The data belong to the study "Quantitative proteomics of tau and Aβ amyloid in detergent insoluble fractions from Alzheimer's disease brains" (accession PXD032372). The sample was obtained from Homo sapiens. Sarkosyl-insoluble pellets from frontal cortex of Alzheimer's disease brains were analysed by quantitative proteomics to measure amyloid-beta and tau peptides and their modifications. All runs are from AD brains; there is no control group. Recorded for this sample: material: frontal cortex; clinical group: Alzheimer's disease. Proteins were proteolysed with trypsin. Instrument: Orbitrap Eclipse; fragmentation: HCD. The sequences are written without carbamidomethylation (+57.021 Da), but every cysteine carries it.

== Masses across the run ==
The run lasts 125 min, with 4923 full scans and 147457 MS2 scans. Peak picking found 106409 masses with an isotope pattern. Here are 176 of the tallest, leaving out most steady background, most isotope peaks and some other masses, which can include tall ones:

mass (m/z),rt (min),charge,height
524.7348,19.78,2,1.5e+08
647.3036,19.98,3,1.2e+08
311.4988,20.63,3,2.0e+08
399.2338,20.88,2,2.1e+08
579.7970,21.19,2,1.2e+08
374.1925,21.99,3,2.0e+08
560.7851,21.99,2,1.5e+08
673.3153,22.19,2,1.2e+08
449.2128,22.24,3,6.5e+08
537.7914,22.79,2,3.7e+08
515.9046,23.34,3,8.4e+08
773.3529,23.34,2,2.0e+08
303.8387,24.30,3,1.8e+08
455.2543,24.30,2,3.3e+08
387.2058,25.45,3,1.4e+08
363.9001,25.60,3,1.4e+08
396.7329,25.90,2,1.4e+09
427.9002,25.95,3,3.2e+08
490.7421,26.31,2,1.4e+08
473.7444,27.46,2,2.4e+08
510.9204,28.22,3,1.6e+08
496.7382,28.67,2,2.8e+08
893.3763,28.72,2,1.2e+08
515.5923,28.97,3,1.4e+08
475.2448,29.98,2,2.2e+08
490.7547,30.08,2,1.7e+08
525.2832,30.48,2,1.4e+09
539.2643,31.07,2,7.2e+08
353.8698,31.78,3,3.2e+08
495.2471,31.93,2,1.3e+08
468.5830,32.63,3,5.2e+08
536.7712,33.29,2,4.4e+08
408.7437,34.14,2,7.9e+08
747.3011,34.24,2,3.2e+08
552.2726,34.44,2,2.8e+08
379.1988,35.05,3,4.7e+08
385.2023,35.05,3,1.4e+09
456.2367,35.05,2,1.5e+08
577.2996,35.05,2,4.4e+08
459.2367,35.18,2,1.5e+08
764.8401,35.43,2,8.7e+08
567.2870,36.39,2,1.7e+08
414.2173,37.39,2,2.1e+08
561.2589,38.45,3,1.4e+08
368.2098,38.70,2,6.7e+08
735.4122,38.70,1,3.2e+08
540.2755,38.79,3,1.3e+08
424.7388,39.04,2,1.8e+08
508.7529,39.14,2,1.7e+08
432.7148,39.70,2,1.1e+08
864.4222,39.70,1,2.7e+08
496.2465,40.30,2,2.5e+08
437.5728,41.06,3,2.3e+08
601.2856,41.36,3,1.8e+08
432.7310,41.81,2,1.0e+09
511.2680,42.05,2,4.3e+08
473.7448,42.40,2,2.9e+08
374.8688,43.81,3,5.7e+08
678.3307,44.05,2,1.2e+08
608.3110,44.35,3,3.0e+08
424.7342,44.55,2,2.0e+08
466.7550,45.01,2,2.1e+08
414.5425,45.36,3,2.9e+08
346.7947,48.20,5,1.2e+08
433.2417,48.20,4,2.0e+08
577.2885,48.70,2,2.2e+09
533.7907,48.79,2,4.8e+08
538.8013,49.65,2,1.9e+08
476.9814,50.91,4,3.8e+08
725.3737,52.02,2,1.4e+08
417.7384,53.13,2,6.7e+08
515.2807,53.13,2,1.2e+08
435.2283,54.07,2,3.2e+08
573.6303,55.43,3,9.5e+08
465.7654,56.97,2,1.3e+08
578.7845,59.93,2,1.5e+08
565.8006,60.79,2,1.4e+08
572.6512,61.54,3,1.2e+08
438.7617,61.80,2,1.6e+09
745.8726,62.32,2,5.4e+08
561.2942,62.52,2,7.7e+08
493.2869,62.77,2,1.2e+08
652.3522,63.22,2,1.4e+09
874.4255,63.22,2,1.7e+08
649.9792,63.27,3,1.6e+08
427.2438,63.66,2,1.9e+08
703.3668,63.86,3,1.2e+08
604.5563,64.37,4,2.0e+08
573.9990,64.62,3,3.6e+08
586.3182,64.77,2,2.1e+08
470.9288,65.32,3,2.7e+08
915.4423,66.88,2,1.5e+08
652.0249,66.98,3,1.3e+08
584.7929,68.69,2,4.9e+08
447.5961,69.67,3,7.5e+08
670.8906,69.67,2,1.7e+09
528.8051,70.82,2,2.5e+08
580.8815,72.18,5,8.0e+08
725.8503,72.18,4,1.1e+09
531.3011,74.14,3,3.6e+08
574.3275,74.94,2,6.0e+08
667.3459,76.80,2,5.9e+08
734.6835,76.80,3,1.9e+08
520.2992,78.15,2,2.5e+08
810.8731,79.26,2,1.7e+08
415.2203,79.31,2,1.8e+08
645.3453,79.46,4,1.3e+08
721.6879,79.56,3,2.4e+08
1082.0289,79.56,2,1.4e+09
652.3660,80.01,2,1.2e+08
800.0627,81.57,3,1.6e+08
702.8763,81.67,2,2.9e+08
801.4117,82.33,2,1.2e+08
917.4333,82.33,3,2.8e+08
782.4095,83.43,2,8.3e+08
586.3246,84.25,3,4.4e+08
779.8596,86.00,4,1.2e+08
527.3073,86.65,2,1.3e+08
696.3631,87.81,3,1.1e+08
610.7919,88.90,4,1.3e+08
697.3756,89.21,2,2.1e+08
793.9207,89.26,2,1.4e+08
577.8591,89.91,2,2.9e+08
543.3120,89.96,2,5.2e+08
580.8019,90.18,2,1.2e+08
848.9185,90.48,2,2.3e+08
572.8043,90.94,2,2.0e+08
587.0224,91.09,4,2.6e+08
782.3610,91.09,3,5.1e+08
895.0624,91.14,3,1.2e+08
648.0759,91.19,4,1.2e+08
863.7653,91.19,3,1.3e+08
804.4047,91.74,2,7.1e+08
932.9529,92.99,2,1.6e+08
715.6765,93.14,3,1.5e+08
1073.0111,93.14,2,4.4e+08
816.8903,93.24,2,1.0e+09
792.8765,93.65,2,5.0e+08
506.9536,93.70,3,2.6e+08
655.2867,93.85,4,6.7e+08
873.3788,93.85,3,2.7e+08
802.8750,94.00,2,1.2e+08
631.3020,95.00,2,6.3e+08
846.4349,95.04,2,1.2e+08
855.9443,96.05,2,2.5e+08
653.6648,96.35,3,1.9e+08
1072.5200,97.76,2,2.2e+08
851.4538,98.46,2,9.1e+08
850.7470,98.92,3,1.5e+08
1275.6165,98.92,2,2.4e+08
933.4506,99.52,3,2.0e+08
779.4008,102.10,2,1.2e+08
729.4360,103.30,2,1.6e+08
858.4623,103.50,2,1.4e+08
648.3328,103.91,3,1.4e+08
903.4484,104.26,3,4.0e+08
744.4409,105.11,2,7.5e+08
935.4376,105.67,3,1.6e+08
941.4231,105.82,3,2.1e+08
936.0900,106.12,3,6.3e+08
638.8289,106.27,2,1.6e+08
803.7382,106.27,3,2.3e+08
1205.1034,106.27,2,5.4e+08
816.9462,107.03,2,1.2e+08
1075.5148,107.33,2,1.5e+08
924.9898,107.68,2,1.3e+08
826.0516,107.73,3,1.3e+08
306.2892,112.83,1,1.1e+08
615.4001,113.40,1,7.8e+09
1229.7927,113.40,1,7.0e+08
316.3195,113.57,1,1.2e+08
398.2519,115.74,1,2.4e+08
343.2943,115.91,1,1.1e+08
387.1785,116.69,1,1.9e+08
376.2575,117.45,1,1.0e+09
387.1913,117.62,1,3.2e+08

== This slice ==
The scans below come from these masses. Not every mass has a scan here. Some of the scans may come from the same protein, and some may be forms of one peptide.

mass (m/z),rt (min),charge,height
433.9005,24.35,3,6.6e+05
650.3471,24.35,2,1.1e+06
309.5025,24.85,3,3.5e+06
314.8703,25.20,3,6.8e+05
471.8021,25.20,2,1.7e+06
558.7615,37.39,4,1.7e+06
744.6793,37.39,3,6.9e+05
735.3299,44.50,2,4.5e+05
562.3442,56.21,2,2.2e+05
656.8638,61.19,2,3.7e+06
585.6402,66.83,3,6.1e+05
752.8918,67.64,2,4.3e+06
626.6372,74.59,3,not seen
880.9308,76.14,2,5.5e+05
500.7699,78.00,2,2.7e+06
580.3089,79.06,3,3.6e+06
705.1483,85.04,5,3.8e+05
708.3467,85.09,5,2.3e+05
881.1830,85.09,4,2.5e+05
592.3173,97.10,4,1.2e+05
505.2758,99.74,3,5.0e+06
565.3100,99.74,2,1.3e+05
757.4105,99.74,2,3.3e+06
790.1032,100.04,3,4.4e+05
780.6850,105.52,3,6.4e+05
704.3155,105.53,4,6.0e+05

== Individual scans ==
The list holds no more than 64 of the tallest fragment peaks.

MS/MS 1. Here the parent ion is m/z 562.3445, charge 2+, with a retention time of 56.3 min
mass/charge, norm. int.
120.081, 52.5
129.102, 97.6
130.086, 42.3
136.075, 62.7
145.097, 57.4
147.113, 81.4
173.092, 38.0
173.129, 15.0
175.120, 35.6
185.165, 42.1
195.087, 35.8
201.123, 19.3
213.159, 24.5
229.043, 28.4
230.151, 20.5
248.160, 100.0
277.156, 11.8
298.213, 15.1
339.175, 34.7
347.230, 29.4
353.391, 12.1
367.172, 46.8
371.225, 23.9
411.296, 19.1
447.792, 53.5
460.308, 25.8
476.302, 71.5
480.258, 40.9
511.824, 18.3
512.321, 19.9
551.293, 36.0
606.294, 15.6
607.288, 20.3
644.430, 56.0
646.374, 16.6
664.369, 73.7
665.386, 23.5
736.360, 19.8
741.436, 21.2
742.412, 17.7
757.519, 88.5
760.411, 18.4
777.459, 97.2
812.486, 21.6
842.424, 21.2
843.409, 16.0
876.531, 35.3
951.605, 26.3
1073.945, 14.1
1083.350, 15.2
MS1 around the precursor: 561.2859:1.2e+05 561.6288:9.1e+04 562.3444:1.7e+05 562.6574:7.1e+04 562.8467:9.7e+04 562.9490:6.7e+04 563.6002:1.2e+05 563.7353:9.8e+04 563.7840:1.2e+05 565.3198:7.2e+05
Interpreted peaks: 147.11 [y1+ +K], 248.16 [y2+ +T], 347.23 [y3+ +V], 460.31 [y4+ +L], 644.43 [y6+ +AL], 757.52 [y7+ +L], 447.79 [y8++ +H], 951.61 [y9+ +G], 476.30 [y9++], 511.82 [y10++ +A], 173.09 [b2+ +TA], 367.17 [b4+ +GH], 480.26 [b5+ +L], 551.29 [b6+ +A], 664.37 [b7+ +L], 777.46 [b8+ +L], 876.53 [b9+ +V], 129.10 [y1-H2O+], 130.09 [y1-NH3+], 230.15 [y2-H2O+], 646.37 [b7-H2O+], 145.10 [a2+], 339.18 [a4+], 173.13 [internal-VT-CO], 185.17 [internal-LV-CO], 195.09 [internal-GH], 201.12 [internal-VT], 213.16 [internal-LV], 298.21 [internal-LAL], 411.30 [internal-LALL], 512.32 [y10++ 13C]
Putative IDs:
#1 TAGHLALLVTK [99%]
Protein: Solute carrier family 12 member 5 (SLC12A5, Q9H2X9)

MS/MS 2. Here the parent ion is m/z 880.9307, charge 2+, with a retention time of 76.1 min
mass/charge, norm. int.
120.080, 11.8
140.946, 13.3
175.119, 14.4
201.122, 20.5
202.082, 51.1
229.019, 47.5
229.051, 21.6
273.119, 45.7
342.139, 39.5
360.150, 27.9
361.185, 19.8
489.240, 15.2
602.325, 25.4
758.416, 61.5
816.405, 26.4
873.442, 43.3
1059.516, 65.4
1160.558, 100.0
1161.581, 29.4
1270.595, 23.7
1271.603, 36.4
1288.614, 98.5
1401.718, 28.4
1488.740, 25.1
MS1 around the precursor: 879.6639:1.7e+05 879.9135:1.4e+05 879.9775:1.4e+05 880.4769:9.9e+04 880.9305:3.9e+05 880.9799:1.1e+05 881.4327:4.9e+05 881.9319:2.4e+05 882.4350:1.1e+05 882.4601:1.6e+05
Interpreted peaks: 175.12 [y1+ +R], 361.19 [y3+ +GE], 489.24 [y4+ +Q], 602.33 [y5+ +L], 758.42 [y7+ +GV], 873.44 [y8+ +D], 1059.52 [y9+ +W], 1160.56 [y10+ +T], 1288.61 [y11+ +Q], 1401.72 [y12+ +I], 1488.74 [y13+ +S], 202.08 [b2+ +SN], 273.12 [b3+ +A], 360.15 [b4+ +S], 1270.60 [y11-H2O+], 1271.60 [y11-NH3+], 342.14 [b4-H2O+], 201.12 [internal-SI]
Putative IDs:
#1 SNASIQTWDGVLQGER [99%]
Protein: Double-stranded RNA-specific editase 1 (ADARB1, P78563)

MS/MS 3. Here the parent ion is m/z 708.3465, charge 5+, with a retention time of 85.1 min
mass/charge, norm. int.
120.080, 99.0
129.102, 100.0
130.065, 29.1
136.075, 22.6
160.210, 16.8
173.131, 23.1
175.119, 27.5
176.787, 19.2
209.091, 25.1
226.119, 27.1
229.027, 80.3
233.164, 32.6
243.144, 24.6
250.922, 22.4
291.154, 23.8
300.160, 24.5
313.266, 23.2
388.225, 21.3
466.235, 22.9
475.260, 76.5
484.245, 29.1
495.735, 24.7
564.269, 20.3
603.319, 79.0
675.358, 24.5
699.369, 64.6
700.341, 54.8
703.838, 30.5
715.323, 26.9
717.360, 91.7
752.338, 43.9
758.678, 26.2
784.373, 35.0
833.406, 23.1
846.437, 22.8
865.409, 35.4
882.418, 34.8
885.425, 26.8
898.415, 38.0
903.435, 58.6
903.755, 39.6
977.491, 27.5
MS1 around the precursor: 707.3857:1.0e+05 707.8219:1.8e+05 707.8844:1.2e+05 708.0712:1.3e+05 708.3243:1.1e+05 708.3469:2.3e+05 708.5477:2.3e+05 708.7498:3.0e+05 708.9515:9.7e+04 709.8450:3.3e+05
Interpreted peaks: 175.12 [y1+ +R], 388.23 [y3+ +NV], 475.26 [y4+ +S], 603.32 [y5+ +Q], 717.36 [y6+ +N], 833.41 [y20+++], 243.14 [b2+ +NK], 484.25 [b5+ +GPS], 291.15 [b6++ +P], 466.24 [b14+++], 865.41 [b23+++], 700.34 [y6-NH3+], 226.12 [b2-NH3+], 564.27 [b6-NH3+], 120.08 [imm F]
Putative IDs:
#1 NKGPSPVSSEGIKDFFSM(+15.99)KPEWENLNQSNVR [90%]
Protein: Solute carrier family 12 member 5 (SLC12A5, Q9H2X9)

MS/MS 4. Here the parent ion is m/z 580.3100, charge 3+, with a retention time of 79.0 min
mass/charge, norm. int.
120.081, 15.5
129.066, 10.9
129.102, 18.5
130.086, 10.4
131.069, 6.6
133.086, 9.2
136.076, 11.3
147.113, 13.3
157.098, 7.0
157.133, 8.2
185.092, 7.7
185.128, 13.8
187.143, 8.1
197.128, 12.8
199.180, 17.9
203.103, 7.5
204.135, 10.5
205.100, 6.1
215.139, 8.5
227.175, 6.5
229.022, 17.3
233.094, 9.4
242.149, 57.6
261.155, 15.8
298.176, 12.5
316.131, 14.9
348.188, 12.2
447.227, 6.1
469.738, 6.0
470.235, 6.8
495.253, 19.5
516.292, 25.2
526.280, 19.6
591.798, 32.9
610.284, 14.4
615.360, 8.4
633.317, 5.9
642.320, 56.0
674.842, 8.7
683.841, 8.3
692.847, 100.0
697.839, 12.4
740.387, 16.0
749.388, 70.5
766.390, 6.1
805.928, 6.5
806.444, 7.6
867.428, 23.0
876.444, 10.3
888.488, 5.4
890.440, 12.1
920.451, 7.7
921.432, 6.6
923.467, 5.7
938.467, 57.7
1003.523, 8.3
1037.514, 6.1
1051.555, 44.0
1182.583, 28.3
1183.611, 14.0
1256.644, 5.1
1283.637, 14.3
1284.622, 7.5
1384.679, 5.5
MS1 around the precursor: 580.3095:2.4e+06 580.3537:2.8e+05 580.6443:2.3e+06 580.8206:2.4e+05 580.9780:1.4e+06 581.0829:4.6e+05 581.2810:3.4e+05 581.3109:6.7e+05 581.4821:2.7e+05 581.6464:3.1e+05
Interpreted peaks: 147.11 [y1+ +K], 204.14 [y2+ +G], 261.16 [y3+ +G], 348.19 [y4+ +S], 495.25 [y5+ +F], 129.07 [b2+ +GA], 242.15 [b3+ +I], 129.10 [y1-H2O+], 130.09 [y1-NH3+], 920.45 [y9-NH3+], 633.32 [y12-NH3++], 683.84 [y13-NH3++], 740.39 [y14-NH3++], 120.08 [imm F]
Putative IDs:
#1 GAILTTMLATRNFSGGK with an M+1 precursor [80%]
Protein: Calcium/calmodulin-dependent protein kinase type II subunit alpha (CAMK2A, Q9UQM7), if the peptide is right

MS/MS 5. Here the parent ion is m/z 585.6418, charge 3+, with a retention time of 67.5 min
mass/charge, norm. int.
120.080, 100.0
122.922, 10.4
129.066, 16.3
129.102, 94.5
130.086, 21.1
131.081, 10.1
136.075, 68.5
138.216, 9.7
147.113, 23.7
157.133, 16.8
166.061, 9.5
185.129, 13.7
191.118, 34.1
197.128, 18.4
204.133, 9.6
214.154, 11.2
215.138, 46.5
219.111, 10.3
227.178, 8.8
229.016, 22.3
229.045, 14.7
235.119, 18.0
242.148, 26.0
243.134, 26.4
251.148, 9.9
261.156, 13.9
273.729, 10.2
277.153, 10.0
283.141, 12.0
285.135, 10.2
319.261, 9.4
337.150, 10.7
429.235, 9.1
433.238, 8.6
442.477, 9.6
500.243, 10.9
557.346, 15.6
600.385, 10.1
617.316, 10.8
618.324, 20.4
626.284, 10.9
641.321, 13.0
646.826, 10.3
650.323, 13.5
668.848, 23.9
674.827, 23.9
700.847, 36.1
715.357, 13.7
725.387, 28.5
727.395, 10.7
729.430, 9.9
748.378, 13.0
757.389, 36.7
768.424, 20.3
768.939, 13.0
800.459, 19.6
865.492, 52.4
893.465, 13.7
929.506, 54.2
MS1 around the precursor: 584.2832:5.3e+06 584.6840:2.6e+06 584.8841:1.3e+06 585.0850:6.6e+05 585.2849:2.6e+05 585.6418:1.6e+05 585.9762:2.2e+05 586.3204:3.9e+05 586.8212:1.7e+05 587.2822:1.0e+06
Interpreted peaks: 147.11 [y1+ +K], 261.16 [y2+ +N], 131.08 [y2++], 700.85 [y12++], 757.39 [y13++ +L], 242.15 [b2+ +QL], 129.10 [y1-H2O+], 130.09 [y1-NH3+], 668.85 [y12-CH4SO++], 725.39 [y13-CH4SO++], 748.38 [y13-H2O++], 214.15 [a2+], 120.08 [imm F], 136.08 [imm Y]
Putative IDs:
#1 QLLEVVLAFGNYM(+15.99)NK [40%]
Protein: Disheveled-associated activator of morphogenesis 1 (DAAM1, Q9Y4D1), if the peptide is right

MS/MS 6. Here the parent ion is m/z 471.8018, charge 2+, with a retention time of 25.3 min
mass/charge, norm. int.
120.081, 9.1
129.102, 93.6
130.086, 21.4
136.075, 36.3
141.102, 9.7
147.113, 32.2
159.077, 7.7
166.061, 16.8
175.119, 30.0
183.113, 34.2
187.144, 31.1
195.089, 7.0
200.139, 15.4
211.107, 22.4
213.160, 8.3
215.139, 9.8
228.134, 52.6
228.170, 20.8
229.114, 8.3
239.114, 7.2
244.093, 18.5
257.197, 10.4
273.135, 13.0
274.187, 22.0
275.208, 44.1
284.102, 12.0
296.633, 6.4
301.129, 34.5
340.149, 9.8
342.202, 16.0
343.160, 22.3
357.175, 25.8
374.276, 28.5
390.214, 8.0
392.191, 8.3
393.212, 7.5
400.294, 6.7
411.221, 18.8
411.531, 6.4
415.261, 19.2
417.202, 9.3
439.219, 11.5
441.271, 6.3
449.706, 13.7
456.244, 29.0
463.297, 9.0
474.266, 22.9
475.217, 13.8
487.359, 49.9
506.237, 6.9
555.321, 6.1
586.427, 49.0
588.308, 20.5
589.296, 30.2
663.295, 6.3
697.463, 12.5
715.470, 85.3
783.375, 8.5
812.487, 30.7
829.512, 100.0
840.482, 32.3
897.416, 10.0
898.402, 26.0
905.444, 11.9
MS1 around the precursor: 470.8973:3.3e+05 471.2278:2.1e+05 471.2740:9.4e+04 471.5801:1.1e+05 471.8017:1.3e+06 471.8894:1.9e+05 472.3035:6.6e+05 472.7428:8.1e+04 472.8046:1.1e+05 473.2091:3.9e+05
Interpreted peaks: 147.11 [y1+ +K], 275.21 [y2+ +K], 374.28 [y3+ +V], 487.36 [y4+ +I], 586.43 [y5+ +V], 715.47 [y6+ +E], 829.51 [y7+ +N], 415.26 [y7++], 228.13 [b2+ +LN], 357.18 [b3+ +E], 456.24 [b4+ +V], 129.10 [y1-H2O+], 130.09 [y1-NH3+], 257.20 [y2-H2O+], 697.46 [y6-H2O+], 812.49 [y7-NH3+], 211.11 [b2-NH3+], 340.15 [b3-NH3+], 439.22 [b4-NH3+], 200.14 [a2+], 213.16 [internal-VI], 228.17 [internal-VK], 244.09 [internal-NE], 342.20 [internal-EVI], 343.16 [internal-NEV], 441.27 [internal-EVIV]
Putative IDs:
#1 LNEVIVKK [99%]
Protein: Solute carrier family 12 member 5 (SLC12A5, Q9H2X9)

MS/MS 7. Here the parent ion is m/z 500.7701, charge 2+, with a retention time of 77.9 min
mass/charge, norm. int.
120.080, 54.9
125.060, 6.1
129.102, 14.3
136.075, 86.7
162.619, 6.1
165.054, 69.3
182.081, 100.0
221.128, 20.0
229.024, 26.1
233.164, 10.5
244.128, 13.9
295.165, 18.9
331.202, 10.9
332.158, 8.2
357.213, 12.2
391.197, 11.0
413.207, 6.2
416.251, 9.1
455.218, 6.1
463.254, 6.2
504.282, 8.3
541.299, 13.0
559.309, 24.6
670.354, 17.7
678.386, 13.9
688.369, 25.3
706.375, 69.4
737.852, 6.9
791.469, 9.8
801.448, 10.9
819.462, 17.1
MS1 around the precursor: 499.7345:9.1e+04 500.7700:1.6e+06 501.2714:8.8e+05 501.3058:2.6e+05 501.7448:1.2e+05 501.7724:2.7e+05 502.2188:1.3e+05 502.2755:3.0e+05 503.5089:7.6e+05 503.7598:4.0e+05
Interpreted peaks: 182.08 [y1+ +Y], 295.17 [y2+ +L], 244.13 [b2+ +KD], 357.21 [b3+ +L], 559.31 [b5+ +TT], 706.38 [b6+ +F], 819.46 [b7+ +L], 541.30 [b5-H2O+], 688.37 [b6-H2O+], 801.45 [b7-H2O+], 791.47 [a7+], 463.25 [internal-LTTF], 120.08 [imm F], 136.08 [imm Y]
Putative IDs:
#1 KDLTTFLY [99%]
Protein: Solute carrier family 12 member 5 (SLC12A5, Q9H2X9)

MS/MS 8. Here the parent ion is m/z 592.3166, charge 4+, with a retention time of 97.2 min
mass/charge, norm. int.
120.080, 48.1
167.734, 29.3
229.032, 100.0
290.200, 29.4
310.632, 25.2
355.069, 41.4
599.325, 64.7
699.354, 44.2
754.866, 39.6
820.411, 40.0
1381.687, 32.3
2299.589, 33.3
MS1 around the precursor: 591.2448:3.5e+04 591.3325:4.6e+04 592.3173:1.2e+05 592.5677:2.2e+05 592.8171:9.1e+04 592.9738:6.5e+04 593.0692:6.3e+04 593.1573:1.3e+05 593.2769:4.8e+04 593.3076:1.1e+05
Interpreted peaks: 599.33 [y5+], 699.35 [y12++], 820.41 [y14++ +LE], 754.87 [y13-H2O++], 120.08 [imm F]
Putative IDs:
#1 GLTIVGSVLEGTFLENHPQAQR [60%]
Protein: Solute carrier family 12 member 5 (SLC12A5, Q9H2X9), if the peptide is right

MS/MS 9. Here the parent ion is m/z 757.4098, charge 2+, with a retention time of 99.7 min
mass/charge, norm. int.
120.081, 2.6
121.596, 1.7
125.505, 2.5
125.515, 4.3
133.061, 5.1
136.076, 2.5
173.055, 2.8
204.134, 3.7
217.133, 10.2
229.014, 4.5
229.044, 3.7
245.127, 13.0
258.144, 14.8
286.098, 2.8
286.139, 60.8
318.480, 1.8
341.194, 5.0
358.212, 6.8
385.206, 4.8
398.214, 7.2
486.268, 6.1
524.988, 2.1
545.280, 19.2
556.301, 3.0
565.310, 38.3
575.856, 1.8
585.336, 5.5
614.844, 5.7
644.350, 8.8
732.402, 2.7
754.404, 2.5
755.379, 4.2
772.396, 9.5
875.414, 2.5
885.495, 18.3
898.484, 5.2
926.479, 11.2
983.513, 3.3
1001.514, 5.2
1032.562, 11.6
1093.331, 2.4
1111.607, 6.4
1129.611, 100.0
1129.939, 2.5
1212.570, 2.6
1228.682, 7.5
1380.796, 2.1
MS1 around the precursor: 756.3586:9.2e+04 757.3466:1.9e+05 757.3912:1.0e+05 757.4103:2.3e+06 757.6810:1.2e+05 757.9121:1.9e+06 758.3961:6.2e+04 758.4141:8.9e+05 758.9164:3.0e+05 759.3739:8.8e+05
Interpreted peaks: 204.13 [y2+ +GK], 341.19 [y3+ +H], 398.21 [y4+ +G], 545.28 [y5+ +F], 644.35 [y6+ +V], 885.50 [y8+ +LQ], 1032.56 [y9+ +F], 1129.61 [y10+ +P], 565.31 [y10++], 1228.68 [y11+ +V], 614.84 [y11++], 173.06 [b2+ +DG], 286.14 [b3+ +I], 385.21 [b4+ +V], 755.38 [y7-NH3+], 258.14 [a3+], 217.13 [internal-PF-CO], 245.13 [internal-PF], 358.21 [internal-PFL], 486.27 [internal-PFLQ], 585.34 [internal-PFLQV], 732.40 [internal-PFLQVF], 120.08 [imm F]
Putative IDs:
#1 DGIVPFLQVFGHGK [99%]
Protein: Solute carrier family 12 member 5 (SLC12A5, Q9H2X9) (or a close relative)

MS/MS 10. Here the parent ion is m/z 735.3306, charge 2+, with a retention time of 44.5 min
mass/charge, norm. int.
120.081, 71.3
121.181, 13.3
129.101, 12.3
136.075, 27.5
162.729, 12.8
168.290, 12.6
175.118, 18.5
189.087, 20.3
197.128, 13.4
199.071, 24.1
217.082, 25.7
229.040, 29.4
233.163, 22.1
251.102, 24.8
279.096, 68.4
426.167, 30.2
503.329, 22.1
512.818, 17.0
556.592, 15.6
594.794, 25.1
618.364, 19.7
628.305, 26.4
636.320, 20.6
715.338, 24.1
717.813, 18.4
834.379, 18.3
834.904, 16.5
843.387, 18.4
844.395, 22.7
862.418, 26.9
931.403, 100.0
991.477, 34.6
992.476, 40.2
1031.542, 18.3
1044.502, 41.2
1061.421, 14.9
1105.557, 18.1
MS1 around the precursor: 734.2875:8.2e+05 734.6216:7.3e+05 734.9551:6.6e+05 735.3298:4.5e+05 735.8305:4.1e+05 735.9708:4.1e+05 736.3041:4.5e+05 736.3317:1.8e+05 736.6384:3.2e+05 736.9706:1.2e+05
Interpreted peaks: 628.31 [y6+], 715.34 [y7+ +S], 844.40 [y8+ +E], 931.40 [y9+ +S], 1044.50 [y10+ +L], 279.10 [b2+ +YD], 426.17 [b3+ +F], 129.10 [y1-H2O+], 251.10 [a2+], 189.09 [internal-SE-CO], 199.07 [internal-SE-H2O], 217.08 [internal-SE], 120.08 [imm F], 136.08 [imm Y]
Putative IDs:
#1 YDFLSESGESHAK [99%]
Protein: Double-stranded RNA-specific editase 1 (ADARB1, P78563)

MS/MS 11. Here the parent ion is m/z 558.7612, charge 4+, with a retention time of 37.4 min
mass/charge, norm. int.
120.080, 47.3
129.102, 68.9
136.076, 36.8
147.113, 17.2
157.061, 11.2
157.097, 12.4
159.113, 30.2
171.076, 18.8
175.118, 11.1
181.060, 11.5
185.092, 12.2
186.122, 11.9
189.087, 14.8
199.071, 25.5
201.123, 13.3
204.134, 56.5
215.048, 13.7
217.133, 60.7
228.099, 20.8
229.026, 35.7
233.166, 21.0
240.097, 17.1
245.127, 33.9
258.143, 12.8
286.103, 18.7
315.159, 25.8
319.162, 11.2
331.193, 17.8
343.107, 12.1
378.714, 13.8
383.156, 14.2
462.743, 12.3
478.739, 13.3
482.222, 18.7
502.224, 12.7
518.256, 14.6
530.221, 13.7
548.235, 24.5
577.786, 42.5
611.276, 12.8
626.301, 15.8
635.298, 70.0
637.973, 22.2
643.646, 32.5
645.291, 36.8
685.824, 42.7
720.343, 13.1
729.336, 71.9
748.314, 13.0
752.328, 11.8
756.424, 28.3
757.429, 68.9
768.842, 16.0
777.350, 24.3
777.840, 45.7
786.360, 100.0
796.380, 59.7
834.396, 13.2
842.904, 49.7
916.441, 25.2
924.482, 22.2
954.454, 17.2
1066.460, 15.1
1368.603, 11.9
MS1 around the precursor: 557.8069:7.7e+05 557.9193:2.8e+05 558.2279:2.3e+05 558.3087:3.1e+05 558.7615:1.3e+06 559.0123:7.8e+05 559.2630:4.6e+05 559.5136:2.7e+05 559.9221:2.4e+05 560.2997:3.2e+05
Interpreted peaks: 147.11 [y1+ +K], 204.13 [y2+ +G], 319.16 [y3+ +D], 482.22 [y4+ +Y], 611.28 [y5+ +E], 796.38 [y7+ +GK], 924.48 [y8+ +K], 462.74 [y8++], 577.79 [y10++ +TE], 635.30 [y11++ +D], 685.82 [y12++ +T], 729.34 [y13++ +S], 786.36 [y14++ +N], 842.90 [y15++ +I], 916.44 [y16++ +F], 643.65 [y17+++ +P], 548.24 [b5+], 129.10 [y1-H2O+], 186.12 [y2-H2O+], 518.26 [y9-H2O++], 626.30 [y11-H2O++], 720.34 [y13-H2O++], 777.35 [y14-H2O++], 777.84 [y14-NH3++], 834.40 [y15-NH3++], 199.07 [b2-H2O+], 286.10 [b3-H2O+], 383.16 [b4-H2O+], 530.22 [b5-H2O+], 189.09 [a2+], 157.10 [internal-SP-CO], 185.09 [internal-SP], 217.13 [internal-PF-CO], 245.13 [internal-PF], 258.14 [internal-EK], 120.08 [imm F], 136.08 [imm Y]
Putative IDs:
#1 ESSPFINSTDTEKGKEYDGK [99%]
Protein: Solute carrier family 12 member 5 (SLC12A5, Q9H2X9)

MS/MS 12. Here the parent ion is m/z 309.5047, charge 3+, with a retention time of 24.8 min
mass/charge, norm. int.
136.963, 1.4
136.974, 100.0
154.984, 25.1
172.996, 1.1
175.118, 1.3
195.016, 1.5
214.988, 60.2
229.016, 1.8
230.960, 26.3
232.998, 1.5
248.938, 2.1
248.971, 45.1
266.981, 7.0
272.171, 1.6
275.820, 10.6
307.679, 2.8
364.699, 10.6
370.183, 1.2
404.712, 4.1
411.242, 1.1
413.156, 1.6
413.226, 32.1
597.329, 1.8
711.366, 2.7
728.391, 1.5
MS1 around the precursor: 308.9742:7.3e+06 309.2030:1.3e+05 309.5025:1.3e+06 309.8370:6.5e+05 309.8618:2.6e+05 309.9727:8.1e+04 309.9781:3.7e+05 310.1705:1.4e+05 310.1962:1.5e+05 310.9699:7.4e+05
Interpreted peaks: 175.12 [y1+ +R], 272.17 [y2+ +P], 307.68 [y4++ +WR], 728.39 [y5+ +N], 364.70 [y5++], 413.23 [y6++ +P], 275.82 [y6+++], 411.24 [y3-NH3+], 597.33 [y4-NH3+], 711.37 [y5-NH3+], 404.71 [y6-NH3++]
Putative IDs:
#1 TPNWRPR [90%]
Protein: Solute carrier family 12 member 5 (SLC12A5, Q9H2X9) (or a close relative)

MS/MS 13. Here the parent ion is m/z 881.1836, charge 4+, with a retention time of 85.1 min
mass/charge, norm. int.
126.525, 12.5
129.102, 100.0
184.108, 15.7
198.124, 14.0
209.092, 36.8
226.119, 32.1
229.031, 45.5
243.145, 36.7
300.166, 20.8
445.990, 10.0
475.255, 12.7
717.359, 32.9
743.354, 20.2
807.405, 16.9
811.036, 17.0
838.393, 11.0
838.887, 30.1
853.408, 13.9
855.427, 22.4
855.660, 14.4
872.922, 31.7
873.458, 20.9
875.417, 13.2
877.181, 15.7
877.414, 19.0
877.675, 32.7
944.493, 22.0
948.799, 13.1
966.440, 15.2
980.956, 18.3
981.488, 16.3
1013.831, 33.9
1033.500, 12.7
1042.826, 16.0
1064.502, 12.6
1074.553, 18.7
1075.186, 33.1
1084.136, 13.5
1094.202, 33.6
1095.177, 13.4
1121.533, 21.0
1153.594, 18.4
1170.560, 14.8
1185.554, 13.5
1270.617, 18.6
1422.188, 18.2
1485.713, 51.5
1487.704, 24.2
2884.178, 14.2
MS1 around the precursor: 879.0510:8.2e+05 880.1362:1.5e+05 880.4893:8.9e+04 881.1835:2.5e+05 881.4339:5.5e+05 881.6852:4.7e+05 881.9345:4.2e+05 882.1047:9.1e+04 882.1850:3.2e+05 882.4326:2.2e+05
Against scan 3, this peptide measures about 15.99 Da lighter. Recurring here: scan 3's b2+, y4+ and y6+.
Interpreted peaks: 475.26 [y4+], 717.36 [y6+ +NQ], 944.49 [y8+ +NL], 1485.71 [y12+], 743.35 [y12++], 807.41 [y13++ +K], 872.92 [y14++ +M], 243.15 [b2+ +NK], 300.17 [b3+ +G], 1153.59 [b12+], 980.96 [y16-H2O++], 226.12 [b2-NH3+], 966.44 [b10-NH3+]
Putative IDs:
#1 NKGPSPVSSEGIKDFFSMKPEWENLNQSNVR [90%]
Protein: Solute carrier family 12 member 5 (SLC12A5, Q9H2X9)

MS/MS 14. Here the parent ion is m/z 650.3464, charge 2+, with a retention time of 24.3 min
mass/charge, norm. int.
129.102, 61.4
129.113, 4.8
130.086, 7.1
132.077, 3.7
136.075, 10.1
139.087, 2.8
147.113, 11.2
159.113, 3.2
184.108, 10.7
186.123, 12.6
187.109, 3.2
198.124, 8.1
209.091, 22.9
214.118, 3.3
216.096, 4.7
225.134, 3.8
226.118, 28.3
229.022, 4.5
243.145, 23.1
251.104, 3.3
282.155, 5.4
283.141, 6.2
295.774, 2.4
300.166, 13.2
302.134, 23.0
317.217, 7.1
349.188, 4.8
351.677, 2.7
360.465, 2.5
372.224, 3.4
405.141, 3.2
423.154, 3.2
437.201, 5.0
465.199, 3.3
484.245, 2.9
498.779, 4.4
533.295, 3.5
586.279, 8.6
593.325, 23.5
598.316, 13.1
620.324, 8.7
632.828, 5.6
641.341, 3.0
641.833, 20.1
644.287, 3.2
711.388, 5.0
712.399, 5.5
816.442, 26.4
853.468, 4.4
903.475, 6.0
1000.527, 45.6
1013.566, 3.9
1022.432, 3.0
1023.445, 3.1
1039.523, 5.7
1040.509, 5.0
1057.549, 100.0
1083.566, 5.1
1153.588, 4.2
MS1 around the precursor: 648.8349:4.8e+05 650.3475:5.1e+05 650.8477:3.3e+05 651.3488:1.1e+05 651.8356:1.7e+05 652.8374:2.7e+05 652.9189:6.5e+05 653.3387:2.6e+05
Compared with scan 13, this peptide measures about 2222.03 Da lighter. Shared peaks include that scan's b2+, b3+ and b12+.
Interpreted peaks: 147.11 [y1+ +K], 317.22 [y3+ +GI], 533.30 [y5+ +SE], 620.32 [y6+ +S], 816.44 [y8+ +PV], 903.48 [y9+ +S], 1000.53 [y10+ +P], 1057.55 [y11+ +G], 593.33 [y12++ +K], 243.15 [b2+ +NK], 300.17 [b3+ +G], 484.25 [b5+ +PS], 1153.59 [b12+], 129.10 [y1-H2O+], 130.09 [y1-NH3+], 225.13 [b2-H2O+], 226.12 [b2-NH3+], 282.16 [b3-H2O+], 283.14 [b3-NH3+], 641.34 [p-H2O++], 641.83 [p-NH3++], 159.11 [internal-VS-CO], 186.12 [internal-KG], 187.11 [internal-VS]
Putative IDs:
#1 NKGPSPVSSEGIK [99%]
Protein: Solute carrier family 12 member 5 (SLC12A5, Q9H2X9)

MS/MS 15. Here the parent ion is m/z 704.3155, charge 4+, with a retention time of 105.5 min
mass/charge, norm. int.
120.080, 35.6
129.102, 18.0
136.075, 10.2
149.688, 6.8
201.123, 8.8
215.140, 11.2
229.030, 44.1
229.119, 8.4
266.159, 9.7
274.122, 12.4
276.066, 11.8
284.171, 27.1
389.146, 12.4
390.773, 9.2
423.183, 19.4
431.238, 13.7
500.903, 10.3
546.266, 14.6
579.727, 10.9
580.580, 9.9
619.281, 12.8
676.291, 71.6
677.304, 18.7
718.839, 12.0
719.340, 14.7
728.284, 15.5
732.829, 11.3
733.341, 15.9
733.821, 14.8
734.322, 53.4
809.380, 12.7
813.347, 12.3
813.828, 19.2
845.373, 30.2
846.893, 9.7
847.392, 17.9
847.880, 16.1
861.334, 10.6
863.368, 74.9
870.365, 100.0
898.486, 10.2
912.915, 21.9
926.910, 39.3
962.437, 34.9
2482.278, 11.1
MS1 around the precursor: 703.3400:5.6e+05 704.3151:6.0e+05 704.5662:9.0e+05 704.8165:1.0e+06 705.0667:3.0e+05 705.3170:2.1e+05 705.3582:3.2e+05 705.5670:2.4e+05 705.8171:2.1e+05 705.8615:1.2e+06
Interpreted peaks: none made
Putative IDs: no confident match

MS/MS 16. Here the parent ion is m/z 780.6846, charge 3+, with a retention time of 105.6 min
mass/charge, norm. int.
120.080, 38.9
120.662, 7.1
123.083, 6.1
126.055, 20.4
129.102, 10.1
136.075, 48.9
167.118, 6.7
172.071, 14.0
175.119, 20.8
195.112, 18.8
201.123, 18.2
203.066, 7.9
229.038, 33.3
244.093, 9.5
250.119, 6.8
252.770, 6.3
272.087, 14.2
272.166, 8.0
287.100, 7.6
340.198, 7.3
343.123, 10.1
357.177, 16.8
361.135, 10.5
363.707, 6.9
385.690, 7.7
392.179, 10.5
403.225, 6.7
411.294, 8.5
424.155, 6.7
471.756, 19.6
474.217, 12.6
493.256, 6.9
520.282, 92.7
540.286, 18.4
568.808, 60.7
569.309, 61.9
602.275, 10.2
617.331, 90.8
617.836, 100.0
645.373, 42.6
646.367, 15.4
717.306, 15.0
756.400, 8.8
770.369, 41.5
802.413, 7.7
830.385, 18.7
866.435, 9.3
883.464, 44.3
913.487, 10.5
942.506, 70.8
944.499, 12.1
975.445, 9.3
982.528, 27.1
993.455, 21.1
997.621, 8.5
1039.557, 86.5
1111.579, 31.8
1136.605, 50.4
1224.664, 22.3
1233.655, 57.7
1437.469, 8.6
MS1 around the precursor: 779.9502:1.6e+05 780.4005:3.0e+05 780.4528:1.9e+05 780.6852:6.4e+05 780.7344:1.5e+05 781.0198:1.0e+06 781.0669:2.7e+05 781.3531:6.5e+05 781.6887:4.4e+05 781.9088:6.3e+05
Interpreted peaks: 175.12 [y1+ +R], 403.23 [y3+ +LD], 540.29 [y4+ +H], 770.37 [y6+ +TE], 385.69 [y6++], 883.46 [y7+ +L], 982.53 [y8+ +V], 1111.58 [y9+ +E], 1224.66 [y10+ +L], 172.07 [b2+ +NG], 287.10 [b3+ +D], 866.44 [y7-NH3+], 424.16 [internal-M(+15.99)EF], 120.08 [imm F], 136.08 [imm Y]
Putative IDs:
#1 NGDENYM(+15.99)EFLEVLTEHLDR [99%]
Protein: Solute carrier family 12 member 5 (SLC12A5, Q9H2X9)
Probably mixed in: DSSALQDLYIPPPPAEPYIPR [z=3] - 203.07 [b2+], 361.14 [b4+], 474.22 [b5+], 602.28 [b6+], 645.37 [y5+], 717.31 [b7+], 830.39 [b8+], 942.51 [y8+], 993.46 [b9+], 1039.56 [y9+], 1136.61 [y10+], 1233.66 [y11+]

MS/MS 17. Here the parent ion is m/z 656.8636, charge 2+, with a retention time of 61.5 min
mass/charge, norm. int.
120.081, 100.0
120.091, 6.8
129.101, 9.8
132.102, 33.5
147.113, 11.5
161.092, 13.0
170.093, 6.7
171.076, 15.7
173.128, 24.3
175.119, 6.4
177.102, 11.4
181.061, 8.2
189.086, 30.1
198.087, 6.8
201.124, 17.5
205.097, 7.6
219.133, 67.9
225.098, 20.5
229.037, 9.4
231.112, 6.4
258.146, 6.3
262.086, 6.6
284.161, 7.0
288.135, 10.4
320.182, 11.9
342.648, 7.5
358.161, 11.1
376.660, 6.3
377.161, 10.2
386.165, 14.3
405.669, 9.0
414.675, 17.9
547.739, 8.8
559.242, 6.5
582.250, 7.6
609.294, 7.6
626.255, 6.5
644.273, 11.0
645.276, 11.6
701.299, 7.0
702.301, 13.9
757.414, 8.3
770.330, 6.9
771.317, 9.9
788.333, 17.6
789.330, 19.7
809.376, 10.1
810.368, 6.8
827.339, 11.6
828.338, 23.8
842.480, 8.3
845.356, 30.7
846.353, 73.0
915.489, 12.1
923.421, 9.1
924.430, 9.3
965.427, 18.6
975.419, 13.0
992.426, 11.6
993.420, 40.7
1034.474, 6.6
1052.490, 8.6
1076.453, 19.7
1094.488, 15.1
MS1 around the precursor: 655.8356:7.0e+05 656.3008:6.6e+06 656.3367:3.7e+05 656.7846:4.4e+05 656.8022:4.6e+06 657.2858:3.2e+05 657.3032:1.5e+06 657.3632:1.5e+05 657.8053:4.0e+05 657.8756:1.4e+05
Interpreted peaks: none made
Putative IDs: unidentified

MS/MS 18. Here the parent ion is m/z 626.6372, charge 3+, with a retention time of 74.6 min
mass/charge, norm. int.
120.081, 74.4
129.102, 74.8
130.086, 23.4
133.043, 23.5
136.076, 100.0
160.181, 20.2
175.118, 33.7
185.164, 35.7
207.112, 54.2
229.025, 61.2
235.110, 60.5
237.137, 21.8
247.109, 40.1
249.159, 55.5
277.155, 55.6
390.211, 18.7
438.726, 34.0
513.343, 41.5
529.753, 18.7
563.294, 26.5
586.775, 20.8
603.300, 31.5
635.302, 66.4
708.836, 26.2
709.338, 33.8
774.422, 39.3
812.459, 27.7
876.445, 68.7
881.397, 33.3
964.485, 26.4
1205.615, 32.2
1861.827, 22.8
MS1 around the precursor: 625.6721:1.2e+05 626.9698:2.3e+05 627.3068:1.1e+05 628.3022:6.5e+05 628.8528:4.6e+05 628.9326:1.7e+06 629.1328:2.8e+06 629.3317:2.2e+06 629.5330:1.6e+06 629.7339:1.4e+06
Interpreted peaks: 175.12 [y1+ +R], 563.29 [y5+], 529.75 [y10++], 586.78 [y11++ +N], 635.30 [y12++ +P], 708.84 [y13++ +F], 235.11 [b2+ +SF], 603.30 [y12-CH4SO++], 207.11 [a2+], 120.08 [imm F], 709.34 [y13++ 13C]
Putative IDs:
#1 SFVQFPNASEAHLAM(+15.99)GR [90%]
Protein: Double-stranded RNA-specific editase 1 (ADARB1, P78563)

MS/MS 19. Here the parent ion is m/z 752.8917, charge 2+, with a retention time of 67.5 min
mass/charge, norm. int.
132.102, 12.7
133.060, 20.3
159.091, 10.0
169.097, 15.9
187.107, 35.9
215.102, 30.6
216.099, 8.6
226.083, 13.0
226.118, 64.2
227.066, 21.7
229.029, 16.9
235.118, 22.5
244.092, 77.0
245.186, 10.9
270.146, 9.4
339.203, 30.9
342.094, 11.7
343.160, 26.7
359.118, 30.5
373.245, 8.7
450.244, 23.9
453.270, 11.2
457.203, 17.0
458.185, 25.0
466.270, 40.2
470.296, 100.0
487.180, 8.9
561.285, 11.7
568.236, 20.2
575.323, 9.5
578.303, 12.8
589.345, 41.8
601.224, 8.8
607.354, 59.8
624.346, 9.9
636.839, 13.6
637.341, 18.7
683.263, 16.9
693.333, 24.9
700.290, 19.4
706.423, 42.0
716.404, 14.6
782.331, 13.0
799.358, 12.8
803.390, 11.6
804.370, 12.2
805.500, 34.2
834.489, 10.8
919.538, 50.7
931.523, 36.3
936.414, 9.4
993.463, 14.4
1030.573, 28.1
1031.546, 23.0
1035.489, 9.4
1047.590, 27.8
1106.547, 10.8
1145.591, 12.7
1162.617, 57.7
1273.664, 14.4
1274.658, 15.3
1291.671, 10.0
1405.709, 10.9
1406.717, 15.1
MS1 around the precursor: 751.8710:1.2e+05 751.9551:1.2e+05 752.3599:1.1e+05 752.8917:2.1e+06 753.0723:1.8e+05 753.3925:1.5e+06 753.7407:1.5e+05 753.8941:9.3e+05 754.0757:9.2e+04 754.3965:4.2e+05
Interpreted peaks: 132.10 [y1+ +L], 245.19 [y2+ +L], 373.25 [y3+ +Q], 470.30 [y4+ +P], 607.35 [y5+ +H], 706.42 [y6+ +V], 805.50 [y7+ +V], 919.54 [y8+ +N], 1047.59 [y9+ +Q], 1162.62 [y10+ +D], 1405.71 [y12+ +DQ], 215.10 [b2+ +VD], 343.16 [b3+ +Q], 458.19 [b4+ +D], 700.29 [b6+ +QN], 799.36 [b7+ +V], 1035.49 [b9+ +VH], 453.27 [y4-NH3+], 1030.57 [y9-NH3+], 1145.59 [y10-NH3+], 1273.66 [y11-NH3+], 636.84 [y11-H2O++], 637.34 [y11-NH3++], 568.24 [b5-H2O+], 683.26 [b6-NH3+], 782.33 [b7-NH3+], 187.11 [a2+], 216.10 [internal-DQ-CO], 226.12 [internal-PQ], 235.12 [internal-HP], 244.09 [internal-DQ], 339.20 [internal-PQL], 359.12 [internal-DQD], 450.24 [internal-NVVH], 457.20 [internal-DQNV], 487.18 [internal-DQDQ], 1274.66 [y11-NH3+ 13C], 1406.72 [y12+ 13C]
Putative IDs:
#1 VDQDQNVVHPQLL [99%]
Protein: Solute carrier family 12 member 5 (SLC12A5, Q9H2X9)

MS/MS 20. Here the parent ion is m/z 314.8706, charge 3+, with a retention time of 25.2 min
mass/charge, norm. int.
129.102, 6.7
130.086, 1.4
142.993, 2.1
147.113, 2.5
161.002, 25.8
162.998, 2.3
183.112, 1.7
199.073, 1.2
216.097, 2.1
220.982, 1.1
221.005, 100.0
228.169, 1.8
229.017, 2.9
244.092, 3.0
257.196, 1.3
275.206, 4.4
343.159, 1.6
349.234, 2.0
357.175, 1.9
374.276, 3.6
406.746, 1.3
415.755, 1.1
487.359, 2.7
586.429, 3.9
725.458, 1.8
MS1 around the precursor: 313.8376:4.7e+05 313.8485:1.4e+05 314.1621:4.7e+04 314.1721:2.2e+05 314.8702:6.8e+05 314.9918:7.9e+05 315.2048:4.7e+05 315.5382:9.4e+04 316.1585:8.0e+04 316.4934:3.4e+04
The same neutral mass as scan 6, at another charge and at about the same time. The peaks in common include scan 6's b3+, y1+, y2+, y3+, y4+ and y5+.
Interpreted peaks: 147.11 [y1+ +K], 275.21 [y2+ +K], 374.28 [y3+ +V], 487.36 [y4+ +I], 586.43 [y5+ +V], 357.18 [b3+ +LNE], 129.10 [y1-H2O+], 130.09 [y1-NH3+], 257.20 [y2-H2O+], 349.23 [y6-H2O++], 406.75 [y7-NH3++]
Putative IDs:
#1 LNEVIVKK [90%]
Protein: Solute carrier family 12 member 5 (SLC12A5, Q9H2X9)

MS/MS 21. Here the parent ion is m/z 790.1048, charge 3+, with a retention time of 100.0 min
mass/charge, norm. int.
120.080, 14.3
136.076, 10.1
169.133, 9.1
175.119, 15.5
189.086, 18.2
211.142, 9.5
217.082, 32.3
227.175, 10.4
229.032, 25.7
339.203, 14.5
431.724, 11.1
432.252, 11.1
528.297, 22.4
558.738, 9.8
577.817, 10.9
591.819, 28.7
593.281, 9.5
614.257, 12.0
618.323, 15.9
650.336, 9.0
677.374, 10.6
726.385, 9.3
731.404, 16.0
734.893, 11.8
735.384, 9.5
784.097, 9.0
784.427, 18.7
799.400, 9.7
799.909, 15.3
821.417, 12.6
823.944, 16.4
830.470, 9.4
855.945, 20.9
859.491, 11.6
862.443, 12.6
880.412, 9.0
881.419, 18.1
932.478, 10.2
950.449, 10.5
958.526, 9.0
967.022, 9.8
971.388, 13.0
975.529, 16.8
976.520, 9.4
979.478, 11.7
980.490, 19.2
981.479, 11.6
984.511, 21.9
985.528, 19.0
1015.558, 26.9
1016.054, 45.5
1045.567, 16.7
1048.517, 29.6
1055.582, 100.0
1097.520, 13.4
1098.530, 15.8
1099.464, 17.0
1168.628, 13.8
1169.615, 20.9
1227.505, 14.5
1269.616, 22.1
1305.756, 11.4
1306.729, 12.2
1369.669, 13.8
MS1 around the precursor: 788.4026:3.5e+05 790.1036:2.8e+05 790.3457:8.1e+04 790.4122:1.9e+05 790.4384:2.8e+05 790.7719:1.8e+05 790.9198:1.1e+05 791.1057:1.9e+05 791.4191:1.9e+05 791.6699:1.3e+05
Interpreted peaks: 175.12 [y1+ +R], 432.25 [y4+ +AVS], 618.32 [y6+ +AD], 731.40 [y7+ +L], 830.47 [y8+ +V], 958.53 [y9+ +Q], 1055.58 [y10+ +P], 528.30 [y10++], 967.02 [y18++], 1015.56 [y19++ +P], 677.37 [y19+++], 339.20 [b3+ +QPI], 932.48 [b9-H2O+], 1045.57 [b10-H2O+], 591.82 [b11-H2O++], 784.10 [p-H2O+++], 784.43 [p-NH3+++], 1016.05 [y19++ 13C]
Putative IDs:
#1 QPIPSEGLQLHLPQVLADAVSR [90%]
Protein: Double-stranded RNA-specific editase 1 (ADARB1, P78563)

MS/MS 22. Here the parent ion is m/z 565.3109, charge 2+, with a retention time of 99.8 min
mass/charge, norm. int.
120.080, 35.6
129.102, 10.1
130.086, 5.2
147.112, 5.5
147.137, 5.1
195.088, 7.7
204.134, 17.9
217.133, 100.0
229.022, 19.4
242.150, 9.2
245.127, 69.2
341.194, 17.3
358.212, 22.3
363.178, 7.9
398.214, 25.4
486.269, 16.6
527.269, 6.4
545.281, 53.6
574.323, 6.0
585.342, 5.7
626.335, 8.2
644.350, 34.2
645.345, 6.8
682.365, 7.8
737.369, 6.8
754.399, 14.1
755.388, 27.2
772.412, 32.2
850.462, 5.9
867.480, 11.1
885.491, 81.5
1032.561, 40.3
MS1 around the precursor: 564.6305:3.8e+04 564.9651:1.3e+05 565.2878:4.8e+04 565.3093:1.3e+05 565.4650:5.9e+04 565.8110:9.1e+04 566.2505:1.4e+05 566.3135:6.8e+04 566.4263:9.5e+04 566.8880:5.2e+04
Compared with scan 9, this peptide measures about 384.20 Da lighter. The two peak together, so the shorter may have broken off the longer in the ion source. Shared peaks include scan 9's y2+, y3+, y4+, y5+, y6+, y8+ and y9+.
Interpreted peaks: 147.11 [y1+ +K], 204.13 [y2+ +G], 341.19 [y3+ +H], 398.21 [y4+ +G], 545.28 [y5+ +F], 644.35 [y6+ +V], 772.41 [y7+ +Q], 885.49 [y8+ +L], 1032.56 [y9+ +F], 245.13 [b2+ +PF], 358.21 [b3+ +L], 486.27 [b4+ +Q], 585.34 [b5+ +V], 129.10 [y1-H2O+], 130.09 [y1-NH3+], 755.39 [y7-NH3+], 217.13 [a2+], 195.09 [internal-GH], 242.15 [internal-LQ], 120.08 [imm F]
Putative IDs:
#1 PFLQVFGHGK [99%]
Protein: Solute carrier family 12 member 5 (SLC12A5, Q9H2X9) (or a close relative)

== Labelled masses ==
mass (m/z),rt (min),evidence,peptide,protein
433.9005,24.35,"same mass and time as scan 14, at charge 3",NKGPSPVSSEGIK,SLC12A5
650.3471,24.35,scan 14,NKGPSPVSSEGIK,SLC12A5
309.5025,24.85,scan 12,TPNWRPR,SLC12A5 (or a close relative)
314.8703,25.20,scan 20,LNEVIVKK,SLC12A5
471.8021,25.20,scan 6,LNEVIVKK,SLC12A5
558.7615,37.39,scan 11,ESSPFINSTDTEKGKEYDGK,SLC12A5
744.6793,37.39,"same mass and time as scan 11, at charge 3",ESSPFINSTDTEKGKEYDGK,SLC12A5
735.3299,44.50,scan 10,YDFLSESGESHAK,ADARB1
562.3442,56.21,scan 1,TAGHLALLVTK,SLC12A5
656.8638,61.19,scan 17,unlabelled,-
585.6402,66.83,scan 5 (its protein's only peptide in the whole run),QLLEVVLAFGNYM(+15.99)NK (only a guess),"DAAM1, if the peptide is right (rests on one peptide)"
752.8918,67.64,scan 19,VDQDQNVVHPQLL,SLC12A5
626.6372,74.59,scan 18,SFVQFPNASEAHLAM(+15.99)GR,ADARB1
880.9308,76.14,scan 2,SNASIQTWDGVLQGER,ADARB1
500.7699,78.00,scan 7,KDLTTFLY,SLC12A5
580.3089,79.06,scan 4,GAILTTMLATRNFSGGK with an M+1 precursor (uncertain),"CAMK2A, if the peptide is right"
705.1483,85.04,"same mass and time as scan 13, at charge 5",NKGPSPVSSEGIKDFFSMKPEWENLNQSNVR,SLC12A5
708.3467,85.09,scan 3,NKGPSPVSSEGIKDFFSM(+15.99)KPEWENLNQSNVR,SLC12A5
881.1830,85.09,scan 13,NKGPSPVSSEGIKDFFSMKPEWENLNQSNVR,SLC12A5
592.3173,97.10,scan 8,GLTIVGSVLEGTFLENHPQAQR (uncertain),"SLC12A5, if the peptide is right"
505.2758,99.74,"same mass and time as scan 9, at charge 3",DGIVPFLQVFGHGK,SLC12A5 (or a close relative)
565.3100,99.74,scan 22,PFLQVFGHGK,SLC12A5 (or a close relative)
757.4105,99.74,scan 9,DGIVPFLQVFGHGK,SLC12A5 (or a close relative)
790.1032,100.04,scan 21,QPIPSEGLQLHLPQVLADAVSR,ADARB1
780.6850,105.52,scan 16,NGDENYM(+15.99)EFLEVLTEHLDR,SLC12A5
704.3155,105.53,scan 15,unlabelled,-

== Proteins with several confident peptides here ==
- Scans 1, 3, 6, 7, 9, 11, 12, 13, 14, 16, 19, 20 and 22: 11 peptides of Solute carrier family 12 member 5 (SLC12A5, Q9H2X9). These scans cover residues 47-66, 539-552, 607-613, 703-715, 822-832, 896-903, 1041-1071, 1079-1086 and 1105-1123 of its 1139 residues. 3 of the peptides could also come from a close relative. Scan 8 may belong here too.
- Scans 2, 10, 18 and 21: 4 peptides of Double-stranded RNA-specific editase 1 (ADARB1, P78563). These scans cover residues 141-157, 249-261, 308-329 and 535-550 of its 741 residues.